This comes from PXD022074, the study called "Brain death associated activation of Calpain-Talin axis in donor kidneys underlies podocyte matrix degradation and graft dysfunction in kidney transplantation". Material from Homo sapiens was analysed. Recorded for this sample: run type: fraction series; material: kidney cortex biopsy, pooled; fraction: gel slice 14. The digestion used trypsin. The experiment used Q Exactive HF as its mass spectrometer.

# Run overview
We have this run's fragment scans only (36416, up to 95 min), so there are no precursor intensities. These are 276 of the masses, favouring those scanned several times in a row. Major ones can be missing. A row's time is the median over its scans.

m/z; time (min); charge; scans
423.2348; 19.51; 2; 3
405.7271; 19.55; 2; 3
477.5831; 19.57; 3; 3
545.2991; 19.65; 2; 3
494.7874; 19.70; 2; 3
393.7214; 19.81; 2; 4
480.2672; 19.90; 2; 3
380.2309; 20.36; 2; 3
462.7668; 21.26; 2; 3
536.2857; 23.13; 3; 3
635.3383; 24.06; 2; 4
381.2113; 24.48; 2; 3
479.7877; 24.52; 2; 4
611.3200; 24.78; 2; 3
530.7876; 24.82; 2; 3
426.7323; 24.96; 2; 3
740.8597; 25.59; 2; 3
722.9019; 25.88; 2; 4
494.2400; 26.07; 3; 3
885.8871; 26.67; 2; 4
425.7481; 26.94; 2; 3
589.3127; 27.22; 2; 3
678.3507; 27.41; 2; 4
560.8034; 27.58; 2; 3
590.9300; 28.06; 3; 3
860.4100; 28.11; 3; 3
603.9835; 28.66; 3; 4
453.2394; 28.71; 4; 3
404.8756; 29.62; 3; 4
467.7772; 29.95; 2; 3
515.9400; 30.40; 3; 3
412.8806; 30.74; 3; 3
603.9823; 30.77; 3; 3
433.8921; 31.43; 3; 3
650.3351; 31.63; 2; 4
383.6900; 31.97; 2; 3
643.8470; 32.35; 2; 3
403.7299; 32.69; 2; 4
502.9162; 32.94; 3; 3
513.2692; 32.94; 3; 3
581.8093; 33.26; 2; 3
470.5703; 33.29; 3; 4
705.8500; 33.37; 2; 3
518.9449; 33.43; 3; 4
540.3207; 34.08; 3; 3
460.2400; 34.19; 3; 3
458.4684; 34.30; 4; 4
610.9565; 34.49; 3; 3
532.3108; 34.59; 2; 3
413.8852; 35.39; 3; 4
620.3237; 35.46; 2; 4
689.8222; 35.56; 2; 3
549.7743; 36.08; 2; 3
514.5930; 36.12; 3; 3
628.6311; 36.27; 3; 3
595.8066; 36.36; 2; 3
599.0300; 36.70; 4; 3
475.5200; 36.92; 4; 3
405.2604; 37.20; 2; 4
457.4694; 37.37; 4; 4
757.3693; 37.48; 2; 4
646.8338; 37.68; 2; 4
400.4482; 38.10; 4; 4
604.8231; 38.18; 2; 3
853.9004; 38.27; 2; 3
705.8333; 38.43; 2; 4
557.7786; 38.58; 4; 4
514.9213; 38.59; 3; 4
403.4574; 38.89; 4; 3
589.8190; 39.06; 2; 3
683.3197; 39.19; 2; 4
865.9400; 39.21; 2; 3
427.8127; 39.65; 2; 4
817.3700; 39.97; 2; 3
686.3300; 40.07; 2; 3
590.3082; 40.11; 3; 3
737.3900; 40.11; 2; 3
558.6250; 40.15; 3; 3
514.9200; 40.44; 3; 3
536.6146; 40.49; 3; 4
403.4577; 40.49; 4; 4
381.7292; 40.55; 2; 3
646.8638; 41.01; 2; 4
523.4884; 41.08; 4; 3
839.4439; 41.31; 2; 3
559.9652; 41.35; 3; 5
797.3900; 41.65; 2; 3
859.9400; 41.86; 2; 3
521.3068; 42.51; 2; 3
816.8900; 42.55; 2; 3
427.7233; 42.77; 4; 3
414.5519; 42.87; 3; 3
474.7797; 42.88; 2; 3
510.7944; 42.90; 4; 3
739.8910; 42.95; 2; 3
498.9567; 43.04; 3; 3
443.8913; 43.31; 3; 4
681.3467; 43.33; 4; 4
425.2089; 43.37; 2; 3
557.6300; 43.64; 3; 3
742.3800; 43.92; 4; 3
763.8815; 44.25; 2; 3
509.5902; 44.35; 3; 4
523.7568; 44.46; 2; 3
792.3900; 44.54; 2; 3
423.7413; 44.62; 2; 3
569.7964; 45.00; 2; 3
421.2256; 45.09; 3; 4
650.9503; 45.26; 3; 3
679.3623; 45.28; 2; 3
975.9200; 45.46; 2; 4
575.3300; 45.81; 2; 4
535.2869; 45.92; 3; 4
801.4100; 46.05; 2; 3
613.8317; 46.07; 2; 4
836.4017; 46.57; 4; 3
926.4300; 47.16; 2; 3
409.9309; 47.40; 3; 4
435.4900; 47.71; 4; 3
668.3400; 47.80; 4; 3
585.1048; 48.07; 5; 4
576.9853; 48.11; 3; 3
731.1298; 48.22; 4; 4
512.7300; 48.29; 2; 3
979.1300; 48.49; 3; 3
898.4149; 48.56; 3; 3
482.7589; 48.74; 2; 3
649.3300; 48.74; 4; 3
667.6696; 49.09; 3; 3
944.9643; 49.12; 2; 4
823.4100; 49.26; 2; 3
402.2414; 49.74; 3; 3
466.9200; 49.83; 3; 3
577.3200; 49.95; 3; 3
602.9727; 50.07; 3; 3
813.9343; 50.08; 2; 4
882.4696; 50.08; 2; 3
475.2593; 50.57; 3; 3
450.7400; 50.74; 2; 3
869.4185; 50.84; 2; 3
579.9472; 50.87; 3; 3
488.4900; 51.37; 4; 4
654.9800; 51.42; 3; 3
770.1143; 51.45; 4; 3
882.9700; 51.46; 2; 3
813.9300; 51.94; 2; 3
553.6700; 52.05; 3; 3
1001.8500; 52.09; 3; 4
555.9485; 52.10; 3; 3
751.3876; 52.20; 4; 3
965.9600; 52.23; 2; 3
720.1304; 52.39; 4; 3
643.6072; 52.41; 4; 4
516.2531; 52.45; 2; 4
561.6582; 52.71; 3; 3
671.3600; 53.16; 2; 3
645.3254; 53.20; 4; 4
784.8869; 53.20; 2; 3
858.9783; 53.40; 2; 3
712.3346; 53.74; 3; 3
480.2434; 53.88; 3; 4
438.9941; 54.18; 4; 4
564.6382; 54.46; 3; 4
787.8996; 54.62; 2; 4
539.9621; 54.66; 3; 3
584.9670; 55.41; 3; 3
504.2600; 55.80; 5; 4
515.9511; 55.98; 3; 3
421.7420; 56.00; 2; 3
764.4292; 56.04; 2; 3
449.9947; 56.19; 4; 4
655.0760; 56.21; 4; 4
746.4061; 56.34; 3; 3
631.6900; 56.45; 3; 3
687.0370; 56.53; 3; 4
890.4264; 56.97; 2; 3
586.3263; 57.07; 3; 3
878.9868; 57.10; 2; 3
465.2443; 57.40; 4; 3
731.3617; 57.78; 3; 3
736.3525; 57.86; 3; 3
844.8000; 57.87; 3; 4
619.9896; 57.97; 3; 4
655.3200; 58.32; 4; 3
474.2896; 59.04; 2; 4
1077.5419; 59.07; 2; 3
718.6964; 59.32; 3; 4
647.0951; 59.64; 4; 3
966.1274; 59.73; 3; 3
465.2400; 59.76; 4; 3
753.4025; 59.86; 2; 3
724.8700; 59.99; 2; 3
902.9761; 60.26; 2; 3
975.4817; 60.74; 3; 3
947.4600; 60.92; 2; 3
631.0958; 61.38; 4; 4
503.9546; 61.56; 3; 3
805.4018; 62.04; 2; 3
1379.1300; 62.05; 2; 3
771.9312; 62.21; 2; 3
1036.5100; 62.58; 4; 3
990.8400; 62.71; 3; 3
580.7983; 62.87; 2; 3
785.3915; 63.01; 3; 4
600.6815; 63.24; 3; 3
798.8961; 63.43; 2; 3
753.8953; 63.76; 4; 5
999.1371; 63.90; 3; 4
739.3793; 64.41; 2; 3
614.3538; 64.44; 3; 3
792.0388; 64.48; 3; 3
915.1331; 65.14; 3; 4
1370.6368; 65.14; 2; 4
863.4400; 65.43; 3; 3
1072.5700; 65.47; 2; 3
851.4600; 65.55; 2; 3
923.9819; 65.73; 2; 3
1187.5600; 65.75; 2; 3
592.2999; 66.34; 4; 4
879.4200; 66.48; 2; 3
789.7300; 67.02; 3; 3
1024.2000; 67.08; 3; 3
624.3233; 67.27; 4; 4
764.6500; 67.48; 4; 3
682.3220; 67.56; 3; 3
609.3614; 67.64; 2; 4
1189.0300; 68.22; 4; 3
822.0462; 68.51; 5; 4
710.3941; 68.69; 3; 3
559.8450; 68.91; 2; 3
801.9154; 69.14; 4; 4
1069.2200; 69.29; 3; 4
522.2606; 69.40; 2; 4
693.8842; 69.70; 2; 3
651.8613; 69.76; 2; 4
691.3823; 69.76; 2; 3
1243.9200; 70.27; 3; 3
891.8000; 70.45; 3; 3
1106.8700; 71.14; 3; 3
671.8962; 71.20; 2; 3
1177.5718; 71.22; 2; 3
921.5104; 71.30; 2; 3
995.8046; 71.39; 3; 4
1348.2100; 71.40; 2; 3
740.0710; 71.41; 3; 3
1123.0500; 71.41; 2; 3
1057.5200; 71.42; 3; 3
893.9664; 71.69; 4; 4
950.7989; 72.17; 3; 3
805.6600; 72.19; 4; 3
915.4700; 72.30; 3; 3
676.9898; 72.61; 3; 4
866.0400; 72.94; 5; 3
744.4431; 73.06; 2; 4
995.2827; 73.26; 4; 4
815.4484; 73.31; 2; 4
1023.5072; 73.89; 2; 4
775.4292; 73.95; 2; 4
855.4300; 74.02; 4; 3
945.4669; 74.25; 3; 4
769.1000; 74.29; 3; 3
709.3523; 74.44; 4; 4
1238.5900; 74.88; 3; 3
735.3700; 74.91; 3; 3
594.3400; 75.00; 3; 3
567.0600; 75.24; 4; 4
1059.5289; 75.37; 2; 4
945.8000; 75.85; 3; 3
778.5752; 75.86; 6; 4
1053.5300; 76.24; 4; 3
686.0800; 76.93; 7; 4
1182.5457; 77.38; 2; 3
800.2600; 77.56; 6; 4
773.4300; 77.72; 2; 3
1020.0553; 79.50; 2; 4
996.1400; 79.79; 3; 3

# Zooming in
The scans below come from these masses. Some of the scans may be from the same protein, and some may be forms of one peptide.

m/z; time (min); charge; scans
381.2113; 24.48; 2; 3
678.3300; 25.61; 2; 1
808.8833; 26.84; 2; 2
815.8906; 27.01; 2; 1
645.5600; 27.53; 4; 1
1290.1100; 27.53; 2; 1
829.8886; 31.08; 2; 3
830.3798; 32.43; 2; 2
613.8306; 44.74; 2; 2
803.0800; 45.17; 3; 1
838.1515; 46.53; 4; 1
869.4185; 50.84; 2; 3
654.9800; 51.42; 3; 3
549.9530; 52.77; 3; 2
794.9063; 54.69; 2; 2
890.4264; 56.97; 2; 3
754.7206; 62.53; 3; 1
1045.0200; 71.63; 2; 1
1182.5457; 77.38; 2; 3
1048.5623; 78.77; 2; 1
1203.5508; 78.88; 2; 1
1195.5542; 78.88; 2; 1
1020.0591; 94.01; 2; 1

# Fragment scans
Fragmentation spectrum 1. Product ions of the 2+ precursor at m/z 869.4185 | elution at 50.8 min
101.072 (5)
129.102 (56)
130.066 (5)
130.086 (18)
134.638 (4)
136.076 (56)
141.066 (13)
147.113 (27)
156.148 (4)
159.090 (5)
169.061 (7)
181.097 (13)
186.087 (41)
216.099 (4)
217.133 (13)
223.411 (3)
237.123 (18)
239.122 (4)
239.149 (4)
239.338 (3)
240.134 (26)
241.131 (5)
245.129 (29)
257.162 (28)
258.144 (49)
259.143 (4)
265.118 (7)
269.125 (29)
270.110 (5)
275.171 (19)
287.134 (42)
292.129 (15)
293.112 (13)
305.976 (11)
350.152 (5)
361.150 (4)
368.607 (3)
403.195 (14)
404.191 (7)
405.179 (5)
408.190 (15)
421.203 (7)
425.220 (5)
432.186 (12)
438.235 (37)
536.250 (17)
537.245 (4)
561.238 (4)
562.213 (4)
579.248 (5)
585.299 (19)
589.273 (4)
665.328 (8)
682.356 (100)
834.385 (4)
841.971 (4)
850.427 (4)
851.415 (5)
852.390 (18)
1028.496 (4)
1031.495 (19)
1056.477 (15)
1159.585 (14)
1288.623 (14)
Annotation: 147.113 is y1 +K; 275.171 is y2 +Q; 438.235 is y3 +Y; 585.299 is y4 +F; 682.356 is y5 +P; 1031.495 is y7 +YW; 1159.585 is y8 +K; 1288.623 is y9 +E; 186.087 is b2 +AN; 287.134 is b3 +T; 579.248 is b5 +YE; 1056.477 is b8 +KYW; 129.102 is y1-18; 130.086 is y1-17; 257.162 is y2-18; 258.144 is y2-17; 421.203 is y3-17; 665.328 is y5-17; 851.415 is y6-17; 169.061 is b2-17; 269.125 is b3-18; 270.110 is b3-17; 432.186 is b4-18; 561.238 is b5-18; 562.213 is b5-17; 852.390 is b7-18; 259.143 is a3; 216.099 is internal NT; 217.133 is internal PF-28; 237.123 is internal TY-28; 245.129 is internal PF; 265.118 is internal TY; 292.129 is internal YQ; 293.112 is internal YE; 350.152 is internal YW; 408.190 is internal PFY; 536.250 is internal PFYQ; 101.072 is Q immonium; 136.076 is Y immonium; 159.090 is W immonium
Interpretation: ANTYEKYWPFYQK
Match probability: 99%

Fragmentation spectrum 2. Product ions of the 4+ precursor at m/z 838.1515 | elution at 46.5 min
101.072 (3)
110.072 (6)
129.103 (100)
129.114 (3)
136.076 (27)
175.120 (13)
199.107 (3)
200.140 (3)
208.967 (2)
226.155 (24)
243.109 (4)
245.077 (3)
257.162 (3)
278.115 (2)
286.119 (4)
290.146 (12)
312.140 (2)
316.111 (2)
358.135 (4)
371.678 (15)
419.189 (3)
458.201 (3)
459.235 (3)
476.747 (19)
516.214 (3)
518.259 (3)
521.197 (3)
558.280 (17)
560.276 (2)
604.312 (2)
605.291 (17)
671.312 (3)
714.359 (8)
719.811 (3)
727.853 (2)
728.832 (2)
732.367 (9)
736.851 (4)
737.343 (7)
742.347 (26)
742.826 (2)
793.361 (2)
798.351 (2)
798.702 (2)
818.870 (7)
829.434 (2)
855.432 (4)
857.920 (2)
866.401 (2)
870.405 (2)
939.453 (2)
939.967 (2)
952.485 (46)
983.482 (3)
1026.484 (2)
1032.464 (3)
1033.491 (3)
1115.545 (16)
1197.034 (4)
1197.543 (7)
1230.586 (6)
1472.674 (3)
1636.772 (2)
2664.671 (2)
Annotation: 175.120 is y1 +R; 290.146 is y2 +D; 419.189 is y3 +E; 518.259 is y4 +V; 605.291 is y5 +S; 742.347 is y6 +H; 371.678 is y6^2+; 855.432 is y7 +I; 952.485 is y8 +P; 476.747 is y8^2+; 1115.545 is y9 +Y; 558.280 is y9^2+; 1230.586 is y10 +D; 1472.674 is y12 +NQ; 1032.464 is y17^2+; 1197.034 is y20^2+ +PTM; 798.351 is y20^3+; 257.162 is b3 +GAK; 459.235 is b4 +W[+15.9949]; 560.276 is b5 +T; 732.367 is b7 +TA; 829.434 is b8 +P; 736.851 is b14^2+; 857.920 is b16^2+ +EL; 939.453 is b17^2+ +Y; 671.312 is y11-17^2+; 866.401 is y14-17^2+; 714.359 is b7-18; 727.853 is b14-18^2+; 101.072 is a2; 199.107 is internal PT; 200.140 is internal AK; 226.155 is internal PK; 243.109 is internal NQ; 245.077 is internal DE; 278.115 is internal YN; 316.111 is internal ADE; 358.135 is internal NQD; 516.214 is internal PTMAD; 521.197 is internal YNQD; 110.072 is H immonium; 129.114 is R immonium; 136.076 is Y immonium; 1197.543 is y20^2+ M+1
Interpretation: GAKW[+15.9949]TTAPKPTMADELYNQDYPIHSVEDR
Match probability: 99%

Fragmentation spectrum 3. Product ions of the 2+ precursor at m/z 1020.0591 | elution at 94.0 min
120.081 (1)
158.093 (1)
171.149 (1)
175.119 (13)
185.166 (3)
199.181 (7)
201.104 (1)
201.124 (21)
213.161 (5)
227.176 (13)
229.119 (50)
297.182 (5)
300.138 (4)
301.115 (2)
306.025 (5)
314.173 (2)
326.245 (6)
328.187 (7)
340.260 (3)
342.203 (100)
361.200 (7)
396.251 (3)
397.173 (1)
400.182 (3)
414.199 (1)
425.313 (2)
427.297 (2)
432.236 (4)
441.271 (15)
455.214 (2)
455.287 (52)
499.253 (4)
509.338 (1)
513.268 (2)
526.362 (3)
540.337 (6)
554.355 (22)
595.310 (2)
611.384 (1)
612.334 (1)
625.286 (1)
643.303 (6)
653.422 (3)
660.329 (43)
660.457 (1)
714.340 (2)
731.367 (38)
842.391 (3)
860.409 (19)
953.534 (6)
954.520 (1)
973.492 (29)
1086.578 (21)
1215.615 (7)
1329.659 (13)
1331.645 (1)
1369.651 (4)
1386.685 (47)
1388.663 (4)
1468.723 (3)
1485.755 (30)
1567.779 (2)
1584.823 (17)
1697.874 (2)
Annotation: 175.119 is y1 +R; 361.200 is y2 +W; 432.236 is y3 +A; 660.329 is y5 +PM; 731.367 is y6 +A; 860.409 is y7 +E; 973.492 is y8 +I; 1086.578 is y9 +I; 1215.615 is y10 +E; 1329.659 is y11 +N; 1386.685 is y12 +G; 1485.755 is y13 +V; 1584.823 is y14 +V; 229.119 is b2 +DI; 342.203 is b3 +L; 455.287 is b4 +I; 554.355 is b5 +V; 653.422 is b6 +V; 953.534 is b9 +GNE; 158.093 is y1-17; 643.303 is y5-17; 714.340 is y6-17; 842.391 is y7-18; 1369.651 is y12-17; 1468.723 is y13-17; 201.124 is a2; 526.362 is a5; 185.166 is internal IV-28; 199.181 is internal IL-28; 213.161 is internal IV; 227.176 is internal IL; 300.138 is internal APM; 301.115 is internal GNE; 314.173 is internal IEA; 326.245 is internal LIV; 340.260 is internal ILI; 400.182 is internal VGNE; 414.199 is internal GNEI; 425.313 is internal LIVV
Interpretation: DILIVVGNEIIEAPMAWR
Match probability: 90%

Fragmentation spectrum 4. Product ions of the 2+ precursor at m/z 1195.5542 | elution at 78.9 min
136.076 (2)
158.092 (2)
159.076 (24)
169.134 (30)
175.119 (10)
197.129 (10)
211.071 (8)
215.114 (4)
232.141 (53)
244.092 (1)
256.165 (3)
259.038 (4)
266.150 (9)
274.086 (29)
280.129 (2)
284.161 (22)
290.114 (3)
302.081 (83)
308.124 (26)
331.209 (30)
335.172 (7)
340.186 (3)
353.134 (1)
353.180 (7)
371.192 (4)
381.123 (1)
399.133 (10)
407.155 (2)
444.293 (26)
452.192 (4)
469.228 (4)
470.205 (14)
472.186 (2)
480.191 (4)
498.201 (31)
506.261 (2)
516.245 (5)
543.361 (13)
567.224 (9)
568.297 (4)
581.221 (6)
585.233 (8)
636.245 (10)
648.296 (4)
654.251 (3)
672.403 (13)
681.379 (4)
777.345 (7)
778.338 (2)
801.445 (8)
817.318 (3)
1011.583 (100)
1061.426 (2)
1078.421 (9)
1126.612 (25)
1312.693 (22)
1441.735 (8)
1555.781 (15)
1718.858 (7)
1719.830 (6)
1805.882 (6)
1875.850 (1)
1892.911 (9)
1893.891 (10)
Annotation: 175.119 is y1 +R; 232.141 is y2 +G; 331.209 is y3 +V; 444.293 is y4 +I; 543.361 is y5 +V; 672.403 is y6 +E; 801.445 is y7 +E; 1011.583 is y9 +PL; 1126.612 is y10 +D; 1312.693 is y11 +W; 1441.735 is y12 +E; 1555.781 is y13 +N; 1805.882 is y15 +SY; 1892.911 is y16 +S; 302.081 is b2 +[+26.0157]-DC[+57.0215]; 399.133 is b3 +P; 498.201 is b4 +V; 585.233 is b5 +S; 1078.421 is b9; 158.092 is y1-17; 215.114 is y2-17; 381.123 is b3-18; 480.191 is b4-18; 567.224 is b5-18; 654.251 is b6-18; 817.318 is b7-18; 274.086 is a2; 470.205 is a4; 169.134 is internal PV-28; 197.129 is internal PV; 244.092 is internal NE; 266.150 is internal PVS-18; 284.161 is internal PVS; 340.186 is internal PLE; 371.192 is internal PVSS; 407.155 is internal YNE; 469.228 is internal PLEE; 568.297 is internal PLEEV; 648.296 is internal PVSSYN; 681.379 is internal PLEEVI; 136.076 is Y immonium
Interpretation: [+26.0157]-DC[+57.0215]PVSSYNEWDPLEEVIVGR
Match probability: 85%

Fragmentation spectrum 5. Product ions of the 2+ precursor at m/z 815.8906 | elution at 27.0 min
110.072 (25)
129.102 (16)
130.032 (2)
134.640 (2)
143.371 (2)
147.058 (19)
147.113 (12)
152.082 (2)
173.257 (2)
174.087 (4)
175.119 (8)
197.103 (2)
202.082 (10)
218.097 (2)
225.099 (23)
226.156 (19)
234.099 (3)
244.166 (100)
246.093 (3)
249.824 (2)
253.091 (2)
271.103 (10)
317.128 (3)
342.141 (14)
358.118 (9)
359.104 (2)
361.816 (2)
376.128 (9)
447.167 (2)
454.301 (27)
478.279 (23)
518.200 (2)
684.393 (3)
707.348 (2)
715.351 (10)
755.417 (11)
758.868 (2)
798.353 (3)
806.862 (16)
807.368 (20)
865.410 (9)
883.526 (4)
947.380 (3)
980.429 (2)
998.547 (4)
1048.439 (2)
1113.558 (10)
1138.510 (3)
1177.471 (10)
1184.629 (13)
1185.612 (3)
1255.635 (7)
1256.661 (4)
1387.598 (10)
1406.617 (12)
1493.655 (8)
Annotation: 147.113 is y1 +K; 244.166 is y2 +P; 454.301 is y4 +PL; 684.393 is y6 +TE; 755.417 is y7 +A; 883.526 is y8 +K; 998.547 is y9 +D; 1113.558 is y10 +D; 1184.629 is y11 +A; 1255.635 is y12 +A; 715.351 is y13^2+ +C[+71.0371]; 758.868 is y14^2+ +S; 202.082 is b2 +NS; 376.128 is b3 +C[+71.0371]; 447.167 is b4 +A; 518.200 is b5 +A; 947.380 is b9; 1048.439 is b10 +T; 1177.471 is b11 +E; 1387.598 is b13 +PL; 129.102 is y1-18; 226.156 is y2-18; 358.118 is b3-18; 359.104 is b3-17; 174.087 is a2; 807.368 is precursor-17^2+; 317.128 is internal C[+71.0371]AA
Interpretation: NSC[+71.0371]AADDKATEPLPK
Match probability: 90%

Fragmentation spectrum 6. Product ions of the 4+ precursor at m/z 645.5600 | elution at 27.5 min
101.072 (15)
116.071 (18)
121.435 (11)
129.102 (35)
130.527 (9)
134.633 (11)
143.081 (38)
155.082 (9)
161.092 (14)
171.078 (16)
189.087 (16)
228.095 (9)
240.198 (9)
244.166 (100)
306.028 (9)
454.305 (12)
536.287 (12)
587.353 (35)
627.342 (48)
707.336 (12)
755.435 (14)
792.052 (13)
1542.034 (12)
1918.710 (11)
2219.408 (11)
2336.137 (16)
Annotation: 244.166 is y2 +PK; 454.305 is y4 +PL; 755.435 is y7 +ATE; 189.087 is b2 +ST; 129.102 is y1-18; 171.078 is b2-18; 161.092 is a2; 101.072 is Q immonium
Interpretation: STQAATASSRNSC[+57.0215]AADDKATEPLPK isolated at M+2
Match probability: 35%
Lower-ranked matches: STQAATASSRN[+0.9840]SC[+57.0215]AADDKATEPLPK isolated at M+1 (prob. 15%)

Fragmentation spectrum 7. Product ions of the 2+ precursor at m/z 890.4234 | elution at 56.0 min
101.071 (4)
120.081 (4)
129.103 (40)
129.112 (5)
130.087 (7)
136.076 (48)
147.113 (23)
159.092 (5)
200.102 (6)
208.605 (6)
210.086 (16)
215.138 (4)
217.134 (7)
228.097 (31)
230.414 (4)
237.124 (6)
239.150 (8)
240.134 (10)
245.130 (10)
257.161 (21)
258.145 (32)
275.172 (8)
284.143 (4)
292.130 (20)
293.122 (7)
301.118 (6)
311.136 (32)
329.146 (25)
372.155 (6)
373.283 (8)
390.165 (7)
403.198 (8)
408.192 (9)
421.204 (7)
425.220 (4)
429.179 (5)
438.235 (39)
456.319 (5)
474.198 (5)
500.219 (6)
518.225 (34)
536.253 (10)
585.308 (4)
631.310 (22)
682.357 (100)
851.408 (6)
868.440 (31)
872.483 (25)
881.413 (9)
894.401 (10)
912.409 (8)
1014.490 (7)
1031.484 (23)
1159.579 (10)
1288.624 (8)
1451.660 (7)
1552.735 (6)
Compared with scan 1, the neutral mass is about 42.01 Da heavier. Shared peaks include that scan's y1, y2, y3, y4, y5, y7, y8 and y9. Moved by the same mass: scan 1's b2 to 228.097, b3 to 329.146.
Annotation: 147.113 is y1 +K; 275.172 is y2 +Q; 438.235 is y3 +Y; 585.308 is y4 +F; 682.357 is y5 +P; 868.440 is y6 +W; 1031.484 is y7 +Y; 1159.579 is y8 +K; 1288.624 is y9 +E; 1552.735 is y11 +TY; 228.097 is b2 +[+42.0106]-AN; 329.146 is b3 +T; 912.409 is b7; 129.103 is y1-18; 130.087 is y1-17; 257.161 is y2-18; 258.145 is y2-17; 421.204 is y3-17; 851.408 is y6-17; 1014.490 is y7-17; 210.086 is b2-18; 311.136 is b3-18; 474.198 is b4-18; 894.401 is b7-18; 200.102 is a2; 881.413 is precursor-18^2+; 217.134 is internal PF-28; 245.130 is internal PF; 292.130 is internal YQ; 408.192 is internal PFY; 536.253 is internal PFYQ; 101.071 is Q immonium; 120.081 is F immonium; 136.076 is Y immonium; 159.092 is W immonium
Interpretation: [+42.0106]-ANTYEKYWPFYQK
Match probability: 90%

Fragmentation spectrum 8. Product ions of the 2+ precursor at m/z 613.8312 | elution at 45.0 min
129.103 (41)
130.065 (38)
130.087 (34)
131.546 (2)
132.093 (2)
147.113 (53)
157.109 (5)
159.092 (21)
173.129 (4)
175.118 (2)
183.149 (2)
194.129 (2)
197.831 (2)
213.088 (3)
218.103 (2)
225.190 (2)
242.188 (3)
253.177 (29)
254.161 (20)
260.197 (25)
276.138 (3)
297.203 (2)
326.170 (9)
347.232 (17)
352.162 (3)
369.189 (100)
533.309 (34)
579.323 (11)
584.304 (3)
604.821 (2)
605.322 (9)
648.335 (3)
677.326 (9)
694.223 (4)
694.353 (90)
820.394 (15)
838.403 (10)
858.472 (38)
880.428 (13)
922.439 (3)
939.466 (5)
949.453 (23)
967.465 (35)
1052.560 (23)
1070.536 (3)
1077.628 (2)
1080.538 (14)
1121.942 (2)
Annotation: 147.113 is y1 +K; 260.197 is y2 +L; 347.232 is y3 +S; 533.309 is y4 +W; 648.335 is y5 +D; 858.472 is y7 +PI; 254.161 is b2 +RP; 369.189 is b3 +D; 579.323 is b5 +PI; 694.353 is b6 +D; 880.428 is b7 +W; 967.465 is b8 +S; 1080.538 is b9 +L; 129.103 is y1-18; 130.087 is y1-17; 242.188 is y2-18; 352.162 is b3-17; 677.326 is b6-17; 949.453 is b8-18; 939.466 is a8; 604.821 is precursor-18^2+; 605.322 is precursor-17^2+; 213.088 is internal PD; 326.170 is internal DPI; 159.092 is W immonium
Interpretation: RPDPIDWSLK
Match probability: 99%

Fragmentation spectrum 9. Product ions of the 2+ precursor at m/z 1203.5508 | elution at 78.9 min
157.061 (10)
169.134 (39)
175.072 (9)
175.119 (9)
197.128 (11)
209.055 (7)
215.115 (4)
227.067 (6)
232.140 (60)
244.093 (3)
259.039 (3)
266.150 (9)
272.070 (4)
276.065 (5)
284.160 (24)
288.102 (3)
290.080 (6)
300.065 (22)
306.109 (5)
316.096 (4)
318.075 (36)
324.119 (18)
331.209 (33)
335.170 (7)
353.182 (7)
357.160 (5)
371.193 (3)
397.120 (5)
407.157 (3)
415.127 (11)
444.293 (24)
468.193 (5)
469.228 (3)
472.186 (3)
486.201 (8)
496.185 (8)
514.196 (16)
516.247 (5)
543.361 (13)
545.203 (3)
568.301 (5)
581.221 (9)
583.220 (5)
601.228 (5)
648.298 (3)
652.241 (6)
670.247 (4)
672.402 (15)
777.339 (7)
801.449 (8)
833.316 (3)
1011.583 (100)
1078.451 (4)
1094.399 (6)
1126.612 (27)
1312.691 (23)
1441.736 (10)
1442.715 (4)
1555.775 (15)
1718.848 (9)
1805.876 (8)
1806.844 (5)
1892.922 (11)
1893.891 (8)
Relative to scan 4, the neutral mass is about 15.99 Da heavier. The peaks in common include scan 4's y6, y7, y9, y10, y11, y12, y13 and y15. Shifted by that mass: scan 4's b2 to 318.075, b3 to 415.127, b4 to 514.196, b5 to 601.228.
Annotation: 175.119 is y1 +R; 232.140 is y2 +G; 331.209 is y3 +V; 444.293 is y4 +I; 543.361 is y5 +V; 672.402 is y6 +E; 801.449 is y7 +E; 1011.583 is y9 +PL; 1126.612 is y10 +D; 1312.691 is y11 +W; 1441.736 is y12 +E; 1555.775 is y13 +N; 1718.848 is y14 +Y; 1805.876 is y15 +S; 318.075 is b2 +[+42.0106]-DC[+57.0215]; 415.127 is b3 +P; 514.196 is b4 +V; 601.228 is b5 +S; 215.115 is y2-17; 300.065 is b2-18; 397.120 is b3-18; 496.185 is b4-18; 583.220 is b5-18; 670.247 is b6-18; 833.316 is b7-18; 290.080 is a2; 486.201 is a4; 157.061 is internal SS-18; 169.134 is internal PV-28; 175.072 is internal SS; 197.128 is internal PV; 244.093 is internal NE; 266.150 is internal PVS-18; 284.160 is internal PVS; 357.160 is internal C[+57.0215]PV; 371.193 is internal PVSS; 407.157 is internal YNE; 469.228 is internal PLEE; 545.203 is internal NEWD; 568.301 is internal PLEEV; 648.298 is internal PVSSYN
Interpretation: [+42.0106]-DC[+57.0215]PVSSYNEWDPLEEVIVGR
Match probability: 80%

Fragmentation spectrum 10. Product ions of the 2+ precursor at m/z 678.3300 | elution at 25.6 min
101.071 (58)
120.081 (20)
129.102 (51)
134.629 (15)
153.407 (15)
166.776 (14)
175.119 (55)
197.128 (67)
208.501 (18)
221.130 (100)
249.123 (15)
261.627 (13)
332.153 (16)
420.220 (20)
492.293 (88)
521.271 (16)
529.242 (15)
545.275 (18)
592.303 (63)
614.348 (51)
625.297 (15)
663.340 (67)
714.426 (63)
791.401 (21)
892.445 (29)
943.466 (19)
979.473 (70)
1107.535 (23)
Annotation: 175.119 is y1 +R; 420.220 is y4 +ASS; 521.271 is y5 +T; 592.303 is y6 +A; 663.340 is y7 +A; 791.401 is y8 +Q; 892.445 is y9 +T; 979.473 is y10 +S; 1107.535 is y11 +Q; 249.123 is b2 +TF; 332.153 is y3-17; 545.275 is y11-18^2+; 221.130 is a2; 101.071 is Q immonium; 120.081 is F immonium
Interpretation: TFQSTQAATASSR
Match probability: 99%

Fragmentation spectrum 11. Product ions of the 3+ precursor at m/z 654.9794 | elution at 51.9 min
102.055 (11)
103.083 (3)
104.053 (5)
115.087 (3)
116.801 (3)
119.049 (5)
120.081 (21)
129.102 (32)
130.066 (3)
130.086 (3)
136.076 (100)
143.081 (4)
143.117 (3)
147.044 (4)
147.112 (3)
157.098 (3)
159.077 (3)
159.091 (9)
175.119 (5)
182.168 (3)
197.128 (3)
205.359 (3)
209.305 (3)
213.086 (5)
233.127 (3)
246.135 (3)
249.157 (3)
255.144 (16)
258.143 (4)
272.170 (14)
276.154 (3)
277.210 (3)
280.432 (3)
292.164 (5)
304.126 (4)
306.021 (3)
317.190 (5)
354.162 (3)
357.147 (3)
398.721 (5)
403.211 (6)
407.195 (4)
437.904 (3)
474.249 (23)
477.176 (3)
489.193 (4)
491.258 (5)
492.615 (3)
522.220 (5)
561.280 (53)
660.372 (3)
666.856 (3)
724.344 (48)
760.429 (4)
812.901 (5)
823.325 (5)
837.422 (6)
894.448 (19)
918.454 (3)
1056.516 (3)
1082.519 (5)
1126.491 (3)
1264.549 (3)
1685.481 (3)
Annotation: 175.119 is y1 +R; 272.170 is y2 +P; 403.211 is y3 +M; 474.249 is y4 +A; 561.280 is y5 +S; 724.344 is y6 +Y; 837.422 is y7 +L; 894.448 is y8 +G; 1082.519 is y10 +ST; 292.164 is b2 +YK; 255.144 is y2-17; 354.162 is y6-17^2+; 159.077 is internal TG; 213.086 is internal PD; 489.193 is internal PDFE; 102.055 is E immonium; 104.053 is M immonium; 120.081 is F immonium; 136.076 is Y immonium
Interpretation: YKTPDFESTGLYSAMPR
Match probability: 99%

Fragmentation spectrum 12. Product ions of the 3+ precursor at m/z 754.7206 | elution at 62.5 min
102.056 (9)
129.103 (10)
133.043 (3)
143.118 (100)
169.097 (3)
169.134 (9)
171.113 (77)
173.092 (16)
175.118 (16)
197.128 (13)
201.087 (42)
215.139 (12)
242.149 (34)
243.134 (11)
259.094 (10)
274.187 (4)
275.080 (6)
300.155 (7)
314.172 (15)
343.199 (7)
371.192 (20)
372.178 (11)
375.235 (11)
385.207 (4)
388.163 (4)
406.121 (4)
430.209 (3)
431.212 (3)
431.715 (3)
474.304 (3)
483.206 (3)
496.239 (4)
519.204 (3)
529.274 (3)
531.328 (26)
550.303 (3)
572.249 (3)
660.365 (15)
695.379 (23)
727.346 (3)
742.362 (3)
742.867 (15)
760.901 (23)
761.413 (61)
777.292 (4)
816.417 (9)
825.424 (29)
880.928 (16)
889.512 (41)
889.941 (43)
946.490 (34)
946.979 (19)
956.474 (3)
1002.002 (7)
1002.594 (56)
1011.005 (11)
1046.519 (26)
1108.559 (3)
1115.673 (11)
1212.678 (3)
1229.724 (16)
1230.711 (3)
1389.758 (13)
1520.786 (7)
Annotation: 175.118 is y1 +R; 274.187 is y2 +V; 375.235 is y3 +T; 474.304 is y4 +V; 531.328 is y5 +G; 660.365 is y6 +E; 761.413 is y7 +T; 889.512 is y8 +K; 1002.594 is y9 +L; 1115.673 is y10 +I; 1229.724 is y11 +N; 1389.758 is y12 +C[+57.0215]; 695.379 is y12^2+; 1520.786 is y13 +M; 760.901 is y13^2+; 825.424 is y14^2+ +E; 889.941 is y15^2+ +E; 946.490 is y16^2+ +I; 1011.005 is y17^2+ +E; 1046.519 is y18^2+ +A; 171.113 is b2 +AV; 242.149 is b3 +A; 371.192 is b4 +E; 742.362 is b7 +IEE; 1212.678 is y11-17; 816.417 is y14-18^2+; 880.928 is y15-18^2+; 1002.002 is y17-18^2+; 742.867 is b13-17^2+; 143.118 is a2; 343.199 is a4; 173.092 is internal AE-28; 201.087 is internal AE; 215.139 is internal EI-28; 243.134 is internal EI; 259.094 is internal EE; 275.080 is internal C[+57.0215]N; 300.155 is internal VAE; 314.172 is internal AEI; 372.178 is internal EIE; 388.163 is internal C[+57.0215]NI; 406.121 is internal MC[+57.0215]N; 519.204 is internal MC[+57.0215]NI; 102.056 is E immonium; 133.043 is C(cam) immonium
Interpretation: AVAEIEEMC[+57.0215]NILKTEGVTVR
Match probability: 99%

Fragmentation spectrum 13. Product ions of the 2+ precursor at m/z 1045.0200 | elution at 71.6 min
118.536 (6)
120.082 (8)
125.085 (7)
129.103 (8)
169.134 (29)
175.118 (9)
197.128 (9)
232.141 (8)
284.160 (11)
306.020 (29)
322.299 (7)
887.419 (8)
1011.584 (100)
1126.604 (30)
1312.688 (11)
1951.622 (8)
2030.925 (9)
Relative to scan 4, the neutral mass is about 301.07 Da lighter. Shared peaks include that scan's y1, y2, y9, y10 and y11. Shifted by that mass: that scan's b4 to 197.128 (b2 here), b5 to 284.160 (b3 here).
Annotation: 175.118 is y1 +R; 232.141 is y2 +G; 1011.584 is y9; 1126.604 is y10 +D; 1312.688 is y11 +W; 197.128 is b2 +PV; 284.160 is b3 +S; 169.134 is a2
Interpretation: PVSSYNEWDPLEEVIVGR
Match probability: 90%

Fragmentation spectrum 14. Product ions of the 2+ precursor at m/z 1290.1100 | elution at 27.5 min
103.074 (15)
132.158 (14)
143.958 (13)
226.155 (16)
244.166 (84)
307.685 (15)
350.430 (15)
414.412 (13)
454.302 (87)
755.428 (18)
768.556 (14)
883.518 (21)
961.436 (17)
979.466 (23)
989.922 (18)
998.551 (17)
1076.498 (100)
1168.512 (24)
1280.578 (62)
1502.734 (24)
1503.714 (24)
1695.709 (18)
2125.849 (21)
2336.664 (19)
Annotation: 244.166 is y2 +PK; 454.302 is y4 +PL; 755.428 is y7 +ATE; 883.518 is y8 +K; 998.551 is y9 +D; 1076.498 is b11; 226.155 is y2-18; 989.922 is b20-17^2+
Interpretation: STQAATASSRN[+0.9840]SC[+57.0215]AADDKATEPLPK isolated at M+1
Match probability: 85%

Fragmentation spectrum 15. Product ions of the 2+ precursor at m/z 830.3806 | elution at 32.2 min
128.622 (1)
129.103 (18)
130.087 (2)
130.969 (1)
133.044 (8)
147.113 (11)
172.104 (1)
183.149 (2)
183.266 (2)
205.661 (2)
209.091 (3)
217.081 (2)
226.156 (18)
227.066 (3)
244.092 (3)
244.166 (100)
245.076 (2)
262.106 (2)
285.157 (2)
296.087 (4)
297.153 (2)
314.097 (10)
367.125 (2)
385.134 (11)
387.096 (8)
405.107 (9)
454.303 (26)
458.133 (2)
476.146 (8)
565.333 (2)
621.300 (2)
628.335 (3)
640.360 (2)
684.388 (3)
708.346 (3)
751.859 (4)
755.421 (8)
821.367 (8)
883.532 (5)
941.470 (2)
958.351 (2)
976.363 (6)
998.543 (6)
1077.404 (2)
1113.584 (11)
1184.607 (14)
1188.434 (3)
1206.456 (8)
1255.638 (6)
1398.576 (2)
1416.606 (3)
Relative to scan 5, this peptide measures about 28.98 Da heavier. The peaks in common include scan 5's y2, y4, y6, y7, y8, y9, y11 and y12. Moved by the same mass: scan 5's b4 to 476.146, b9 to 976.363, b11 to 1206.456, b13 to 1416.606.
Annotation: 147.113 is y1 +K; 244.166 is y2 +P; 454.303 is y4 +PL; 684.388 is y6 +TE; 755.421 is y7 +A; 883.532 is y8 +K; 998.543 is y9 +D; 1113.584 is y10 +D; 1184.607 is y11 +A; 1255.638 is y12 +A; 628.335 is y12^2+; 708.346 is y13^2+ +C[+57.0215]; 751.859 is y14^2+ +S; 476.146 is b4; 976.363 is b9; 1206.456 is b11 +TE; 1416.606 is b13 +PL; 129.103 is y1-18; 130.087 is y1-17; 226.156 is y2-18; 565.333 is y5-18; 958.351 is b9-18; 1398.576 is b13-18; 821.367 is precursor-18^2+; 133.044 is C(cam) immonium
Interpretation: [+43.0058]-NSC[+57.0215]AADDKATEPLPK
Match probability: 85%

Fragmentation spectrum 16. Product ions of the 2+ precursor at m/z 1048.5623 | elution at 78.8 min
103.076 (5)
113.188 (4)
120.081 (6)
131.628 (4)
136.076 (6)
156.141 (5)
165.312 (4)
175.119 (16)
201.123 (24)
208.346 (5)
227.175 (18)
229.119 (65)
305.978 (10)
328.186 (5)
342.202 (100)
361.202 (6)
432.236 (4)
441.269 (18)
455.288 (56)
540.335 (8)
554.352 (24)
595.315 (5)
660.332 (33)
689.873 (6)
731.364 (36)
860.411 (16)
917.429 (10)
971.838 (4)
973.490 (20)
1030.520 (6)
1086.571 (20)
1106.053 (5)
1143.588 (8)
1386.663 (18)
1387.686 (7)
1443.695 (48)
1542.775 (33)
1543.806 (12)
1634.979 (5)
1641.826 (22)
Compared with scan 3, this peptide measures about 57.01 Da heavier. Recurring here: scan 3's y1, y2, y3, y5, y6, y7, y8 and y9. Shifted by that mass: scan 3's y11 to 1386.663, y12 to 1443.695, y13 to 1542.775, y14 to 1641.826.
Annotation: 175.119 is y1 +R; 361.202 is y2 +W; 432.236 is y3 +A; 660.332 is y5 +PM; 731.364 is y6 +A; 860.411 is y7 +E; 973.490 is y8 +I; 1086.571 is y9 +I; 1386.663 is y11 +NE[+57.0215]; 1443.695 is y12 +G; 1542.775 is y13 +V; 1641.826 is y14 +V; 229.119 is b2 +DI; 342.202 is b3 +L; 455.288 is b4 +I; 554.352 is b5 +V; 201.123 is a2; 227.175 is internal IL
Interpretation: DILIVVGNE[+57.0215]IIEAPMAWR
Match probability: 70%

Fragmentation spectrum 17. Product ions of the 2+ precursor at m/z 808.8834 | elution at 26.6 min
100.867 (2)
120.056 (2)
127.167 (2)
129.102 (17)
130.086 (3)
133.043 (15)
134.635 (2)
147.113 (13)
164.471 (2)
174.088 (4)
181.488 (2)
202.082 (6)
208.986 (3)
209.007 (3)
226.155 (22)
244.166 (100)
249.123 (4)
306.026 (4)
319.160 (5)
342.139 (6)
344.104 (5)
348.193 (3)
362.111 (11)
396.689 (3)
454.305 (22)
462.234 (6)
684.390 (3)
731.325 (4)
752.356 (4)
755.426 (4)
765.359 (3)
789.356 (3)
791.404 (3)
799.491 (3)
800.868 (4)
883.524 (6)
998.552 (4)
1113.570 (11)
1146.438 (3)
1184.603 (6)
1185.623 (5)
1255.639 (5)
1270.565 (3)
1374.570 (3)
Against scan 5, this peptide measures about 14.01 Da lighter. Shared peaks include scan 5's y4, y6, y7, y8, y9, y10, y11 and y12. Shifted by that mass: scan 5's b3 to 362.111.
Annotation: 147.113 is y1 +K; 244.166 is y2 +P; 454.305 is y4 +PL; 684.390 is y6 +TE; 755.426 is y7 +A; 883.524 is y8 +K; 998.552 is y9 +D; 1113.570 is y10 +D; 1184.603 is y11 +A; 1255.639 is y12 +A; 202.082 is b2 +NS; 362.111 is b3 +C[+57.0215]; 129.102 is y1-18; 130.086 is y1-17; 226.155 is y2-18; 344.104 is b3-18; 1146.438 is b11-17; 174.088 is a2; 133.043 is C(cam) immonium
Interpretation: NSC[+57.0215]AADDKATEPLPK
Match probability: 99%

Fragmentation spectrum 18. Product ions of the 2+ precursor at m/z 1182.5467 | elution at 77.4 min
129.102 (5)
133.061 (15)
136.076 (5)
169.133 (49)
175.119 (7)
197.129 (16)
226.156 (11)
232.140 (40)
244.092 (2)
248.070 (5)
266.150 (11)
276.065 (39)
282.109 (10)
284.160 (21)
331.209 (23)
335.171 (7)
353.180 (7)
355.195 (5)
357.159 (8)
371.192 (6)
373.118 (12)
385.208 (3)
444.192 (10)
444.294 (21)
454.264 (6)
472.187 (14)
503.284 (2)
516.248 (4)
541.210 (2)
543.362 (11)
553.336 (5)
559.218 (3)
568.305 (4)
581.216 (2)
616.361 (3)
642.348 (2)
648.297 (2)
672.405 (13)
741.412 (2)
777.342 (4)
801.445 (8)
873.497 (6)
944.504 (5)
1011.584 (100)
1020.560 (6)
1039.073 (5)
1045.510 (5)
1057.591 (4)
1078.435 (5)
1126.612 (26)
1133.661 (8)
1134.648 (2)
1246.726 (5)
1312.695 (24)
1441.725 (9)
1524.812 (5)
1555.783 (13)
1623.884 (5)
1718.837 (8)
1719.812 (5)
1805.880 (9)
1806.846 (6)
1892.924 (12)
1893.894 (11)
Relative to scan 4, the neutral mass is about 26.01 Da lighter. Shared peaks include scan 4's y6, y7, y9, y10, y11, y12, y13 and y15. Shifted by that mass: scan 4's b2 to 276.065, b3 to 373.118, b4 to 472.187, b5 to 559.218.
Annotation: 175.119 is y1 +R; 232.140 is y2 +G; 331.209 is y3 +V; 444.294 is y4 +I; 543.362 is y5 +V; 672.405 is y6 +E; 801.445 is y7 +E; 1011.584 is y9 +PL; 1126.612 is y10 +D; 1312.695 is y11 +W; 1441.725 is y12 +E; 1555.783 is y13 +N; 1718.837 is y14 +Y; 1805.880 is y15 +S; 276.065 is b2 +DC[+57.0215]; 373.118 is b3 +P; 472.187 is b4 +V; 559.218 is b5 +S; 541.210 is b5-18; 248.070 is a2; 444.192 is a4; 169.133 is internal PV-28; 197.129 is internal PV; 244.092 is internal NE; 266.150 is internal PVS-18; 284.160 is internal PVS; 357.159 is internal C[+57.0215]PV; 371.192 is internal PVSS; 648.297 is internal PVSSYN; 136.076 is Y immonium
Interpretation: DC[+57.0215]PVSSYNEWDPLEEVIVGR
Match probability: 99%

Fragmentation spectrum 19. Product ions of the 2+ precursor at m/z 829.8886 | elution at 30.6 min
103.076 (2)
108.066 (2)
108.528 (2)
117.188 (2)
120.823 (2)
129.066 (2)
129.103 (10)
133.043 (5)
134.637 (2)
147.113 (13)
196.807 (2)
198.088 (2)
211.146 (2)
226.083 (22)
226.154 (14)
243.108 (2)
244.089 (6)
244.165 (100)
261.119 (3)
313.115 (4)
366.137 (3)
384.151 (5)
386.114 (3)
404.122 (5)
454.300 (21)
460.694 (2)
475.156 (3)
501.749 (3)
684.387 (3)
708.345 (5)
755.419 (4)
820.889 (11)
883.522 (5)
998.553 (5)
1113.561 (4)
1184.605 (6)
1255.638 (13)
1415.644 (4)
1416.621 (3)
Compared with scan 17, the neutral mass is about 42.01 Da heavier. Shared peaks include that scan's y4, y6, y7, y8, y9, y10, y11 and y12. Shifted by that mass: that scan's b2 to 244.089, b3 to 404.122.
Annotation: 147.113 is y1 +K; 244.165 is y2 +P; 454.300 is y4 +PL; 684.387 is y6 +TE; 755.419 is y7 +A; 883.522 is y8 +K; 998.553 is y9 +D; 1113.561 is y10 +D; 1184.605 is y11 +A; 1255.638 is y12 +A; 708.345 is y13^2+ +C[+57.0215]; 244.089 is b2 +[+42.0106]-NS; 404.122 is b3 +C[+57.0215]; 475.156 is b4 +A; 129.103 is y1-18; 226.154 is y2-18; 226.083 is b2-18; 386.114 is b3-18; 129.066 is a1; 820.889 is precursor-18^2+; 133.043 is C(cam) immonium
Interpretation: [+42.0106]-NSC[+57.0215]AADDKATEPLPK
Match probability: 90%

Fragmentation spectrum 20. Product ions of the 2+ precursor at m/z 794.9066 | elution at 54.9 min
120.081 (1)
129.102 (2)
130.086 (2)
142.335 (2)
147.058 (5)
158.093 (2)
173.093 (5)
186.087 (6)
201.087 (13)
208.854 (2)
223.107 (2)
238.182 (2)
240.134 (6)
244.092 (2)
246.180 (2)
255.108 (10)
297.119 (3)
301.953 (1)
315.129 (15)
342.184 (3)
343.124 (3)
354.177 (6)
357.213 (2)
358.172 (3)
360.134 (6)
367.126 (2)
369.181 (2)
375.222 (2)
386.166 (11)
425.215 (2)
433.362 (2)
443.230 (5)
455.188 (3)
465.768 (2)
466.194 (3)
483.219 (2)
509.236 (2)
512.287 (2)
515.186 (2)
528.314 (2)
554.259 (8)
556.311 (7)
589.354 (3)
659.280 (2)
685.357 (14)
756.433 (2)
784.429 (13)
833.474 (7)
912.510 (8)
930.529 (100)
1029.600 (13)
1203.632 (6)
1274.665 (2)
Annotation: 246.180 is y2 +VK; 375.222 is y3 +E; 589.354 is y5 +TI; 833.474 is y7 +PF; 930.529 is y8 +P; 465.768 is y8^2+; 1029.600 is y9 +V; 1203.632 is y10 +C[+71.0371]; 1274.665 is y11 +A; 201.087 is b2 +AE; 315.129 is b3 +N; 386.166 is b4 +A; 659.280 is b6 +C[+71.0371]V; 129.102 is y1-18; 130.086 is y1-17; 357.213 is y3-18; 912.510 is y8-18; 297.119 is b3-18; 173.093 is a2; 358.172 is a4; 158.093 is internal NA-28; 186.087 is internal NA; 244.092 is internal EN; 360.134 is internal NAC[+71.0371]; 443.230 is internal PPFT; 556.311 is internal PPFTI; 685.357 is internal PPFTIE; 120.081 is F immonium
Interpretation: AENAC[+71.0371]VPPFTIEVK
Match probability: 90%

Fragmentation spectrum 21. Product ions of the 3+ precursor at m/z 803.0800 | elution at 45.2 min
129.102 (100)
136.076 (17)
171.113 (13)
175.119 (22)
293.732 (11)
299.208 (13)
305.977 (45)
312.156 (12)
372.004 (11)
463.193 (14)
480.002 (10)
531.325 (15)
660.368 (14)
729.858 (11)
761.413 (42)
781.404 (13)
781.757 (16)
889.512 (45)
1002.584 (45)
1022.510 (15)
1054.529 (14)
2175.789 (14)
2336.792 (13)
Annotation: 175.119 is y1 +R; 531.325 is y5; 660.368 is y6 +E; 761.413 is y7 +T; 889.512 is y8 +K; 1054.529 is y18^2+; 299.208 is b3 +KAV; 171.113 is internal AV
Interpretation: KAVAEIEEM[+15.9949]C[+57.0215]NILKTEGVTVR isolated at M+1
Match probability: 80%
Lower-ranked matches: KAVAEIEEM[+15.9949]C[+57.0215]N[+0.9840]ILKTEGVTVR (prob. 10%)

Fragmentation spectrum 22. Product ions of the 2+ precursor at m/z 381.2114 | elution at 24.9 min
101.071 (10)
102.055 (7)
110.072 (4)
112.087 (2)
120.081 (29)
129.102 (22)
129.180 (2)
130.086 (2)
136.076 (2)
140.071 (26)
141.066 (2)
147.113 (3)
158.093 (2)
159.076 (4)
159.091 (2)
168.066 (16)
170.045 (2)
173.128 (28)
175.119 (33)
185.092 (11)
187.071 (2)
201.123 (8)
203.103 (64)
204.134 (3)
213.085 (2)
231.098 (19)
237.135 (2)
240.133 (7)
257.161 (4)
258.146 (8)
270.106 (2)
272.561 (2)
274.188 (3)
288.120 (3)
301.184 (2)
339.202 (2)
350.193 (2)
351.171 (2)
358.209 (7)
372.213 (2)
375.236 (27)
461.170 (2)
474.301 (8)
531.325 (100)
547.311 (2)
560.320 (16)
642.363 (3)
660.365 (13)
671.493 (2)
Compared with scan 12, the neutral mass is about 1500.73 Da lighter. The peaks in common include that scan's y1, y2, y3, y4, y5 and y6.
Annotation: 175.119 is y1 +R; 274.188 is y2 +V; 375.236 is y3 +T; 474.301 is y4 +V; 531.325 is y5 +G; 660.365 is y6 +E; 231.098 is b2 +TE; 288.120 is b3 +G; 158.093 is y1-17; 257.161 is y2-17; 358.209 is y3-17; 642.363 is y6-18; 213.085 is b2-18; 270.106 is b3-18; 203.103 is a2; 159.076 is internal EG-28; 173.128 is internal VT-28; 187.071 is internal EG; 201.123 is internal VT; 240.133 is internal GVT-18; 258.146 is internal GVT; 102.055 is E immonium; 112.087 is R-17 immonium
Interpretation: TEGVTVR
Match probability: 99%

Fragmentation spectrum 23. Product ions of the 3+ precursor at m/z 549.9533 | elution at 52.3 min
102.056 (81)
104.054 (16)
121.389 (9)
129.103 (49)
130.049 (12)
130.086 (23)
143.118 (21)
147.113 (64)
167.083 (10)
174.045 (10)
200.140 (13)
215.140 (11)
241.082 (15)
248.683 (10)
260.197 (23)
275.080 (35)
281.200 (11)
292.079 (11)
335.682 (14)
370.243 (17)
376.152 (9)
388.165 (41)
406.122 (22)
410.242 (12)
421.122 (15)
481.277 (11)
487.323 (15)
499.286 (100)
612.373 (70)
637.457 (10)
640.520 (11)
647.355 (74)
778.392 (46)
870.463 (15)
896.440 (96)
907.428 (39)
Annotation: 147.113 is y1 +K; 260.197 is y2 +L; 487.323 is y4 +NI; 647.355 is y5 +C[+57.0215]; 778.392 is y6 +M; 907.428 is y7 +E; 200.140 is b2 +KA; 370.243 is b4 +VA; 499.286 is b5 +E; 612.373 is b6 +I; 870.463 is b8 +EE; 129.103 is y1-18; 130.086 is y1-17; 281.200 is b3-18; 481.277 is b5-18; 275.080 is internal C[+57.0215]N; 292.079 is internal MC[+57.0215]; 388.165 is internal C[+57.0215]NI; 406.122 is internal MC[+57.0215]N; 421.122 is internal EMC[+57.0215]; 102.056 is E immonium; 104.054 is M immonium
Interpretation: KAVAEIEEMC[+57.0215]NILK
Match probability: 99%

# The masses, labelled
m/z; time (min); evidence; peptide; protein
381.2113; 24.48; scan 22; TEGVTVR; GATM
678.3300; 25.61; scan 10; TFQSTQAATASSR; GATM
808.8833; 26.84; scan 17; NSC[+57.0215]AADDKATEPLPK; GATM
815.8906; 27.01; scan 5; NSC[+71.0371]AADDKATEPLPK; GATM
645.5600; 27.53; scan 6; STQAATASSRNSC[+57.0215]AADDKATEPLPK isolated at M+2 (only a guess); GATM, if the peptide is right
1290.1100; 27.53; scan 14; STQAATASSRN[+0.9840]SC[+57.0215]AADDKATEPLPK isolated at M+1; GATM
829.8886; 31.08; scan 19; [+42.0106]-NSC[+57.0215]AADDKATEPLPK; GATM
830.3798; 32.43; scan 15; [+43.0058]-NSC[+57.0215]AADDKATEPLPK; GATM
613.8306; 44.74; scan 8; RPDPIDWSLK; GATM
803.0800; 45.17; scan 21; KAVAEIEEM[+15.9949]C[+57.0215]NILKTEGVTVR isolated at M+1 (uncertain); GATM
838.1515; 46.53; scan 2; GAKW[+15.9949]TTAPKPTMADELYNQDYPIHSVEDR; GATM
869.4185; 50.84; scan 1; ANTYEKYWPFYQK; GATM
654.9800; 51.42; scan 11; YKTPDFESTGLYSAMPR; GATM
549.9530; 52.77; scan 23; KAVAEIEEMC[+57.0215]NILK; GATM
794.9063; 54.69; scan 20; AENAC[+71.0371]VPPFTIEVK; GATM
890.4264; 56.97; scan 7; [+42.0106]-ANTYEKYWPFYQK; GATM
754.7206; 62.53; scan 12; AVAEIEEMC[+57.0215]NILKTEGVTVR; GATM
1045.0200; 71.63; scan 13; PVSSYNEWDPLEEVIVGR; GATM
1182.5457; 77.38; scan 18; DC[+57.0215]PVSSYNEWDPLEEVIVGR; GATM
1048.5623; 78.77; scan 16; DILIVVGNE[+57.0215]IIEAPMAWR (uncertain); GATM, if the peptide is right
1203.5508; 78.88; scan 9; [+42.0106]-DC[+57.0215]PVSSYNEWDPLEEVIVGR (uncertain); GATM, if the peptide is right
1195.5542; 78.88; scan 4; [+26.0157]-DC[+57.0215]PVSSYNEWDPLEEVIVGR; GATM
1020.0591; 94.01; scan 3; DILIVVGNEIIEAPMAWR; GATM

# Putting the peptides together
- Scans 1, 2, 3, 4, 5, 7, 8, 10, 11, 12, 13, 14, 15, 17, 18, 19, 20, 21, 22 and 23: 15 peptides of Glycine amidinotransferase, mitochondrial (GATM, P50440). These scans cover residues 35-109, 122-187 and 207-235 of its 423 residues. Scans 6, 9 and 16 may belong here too.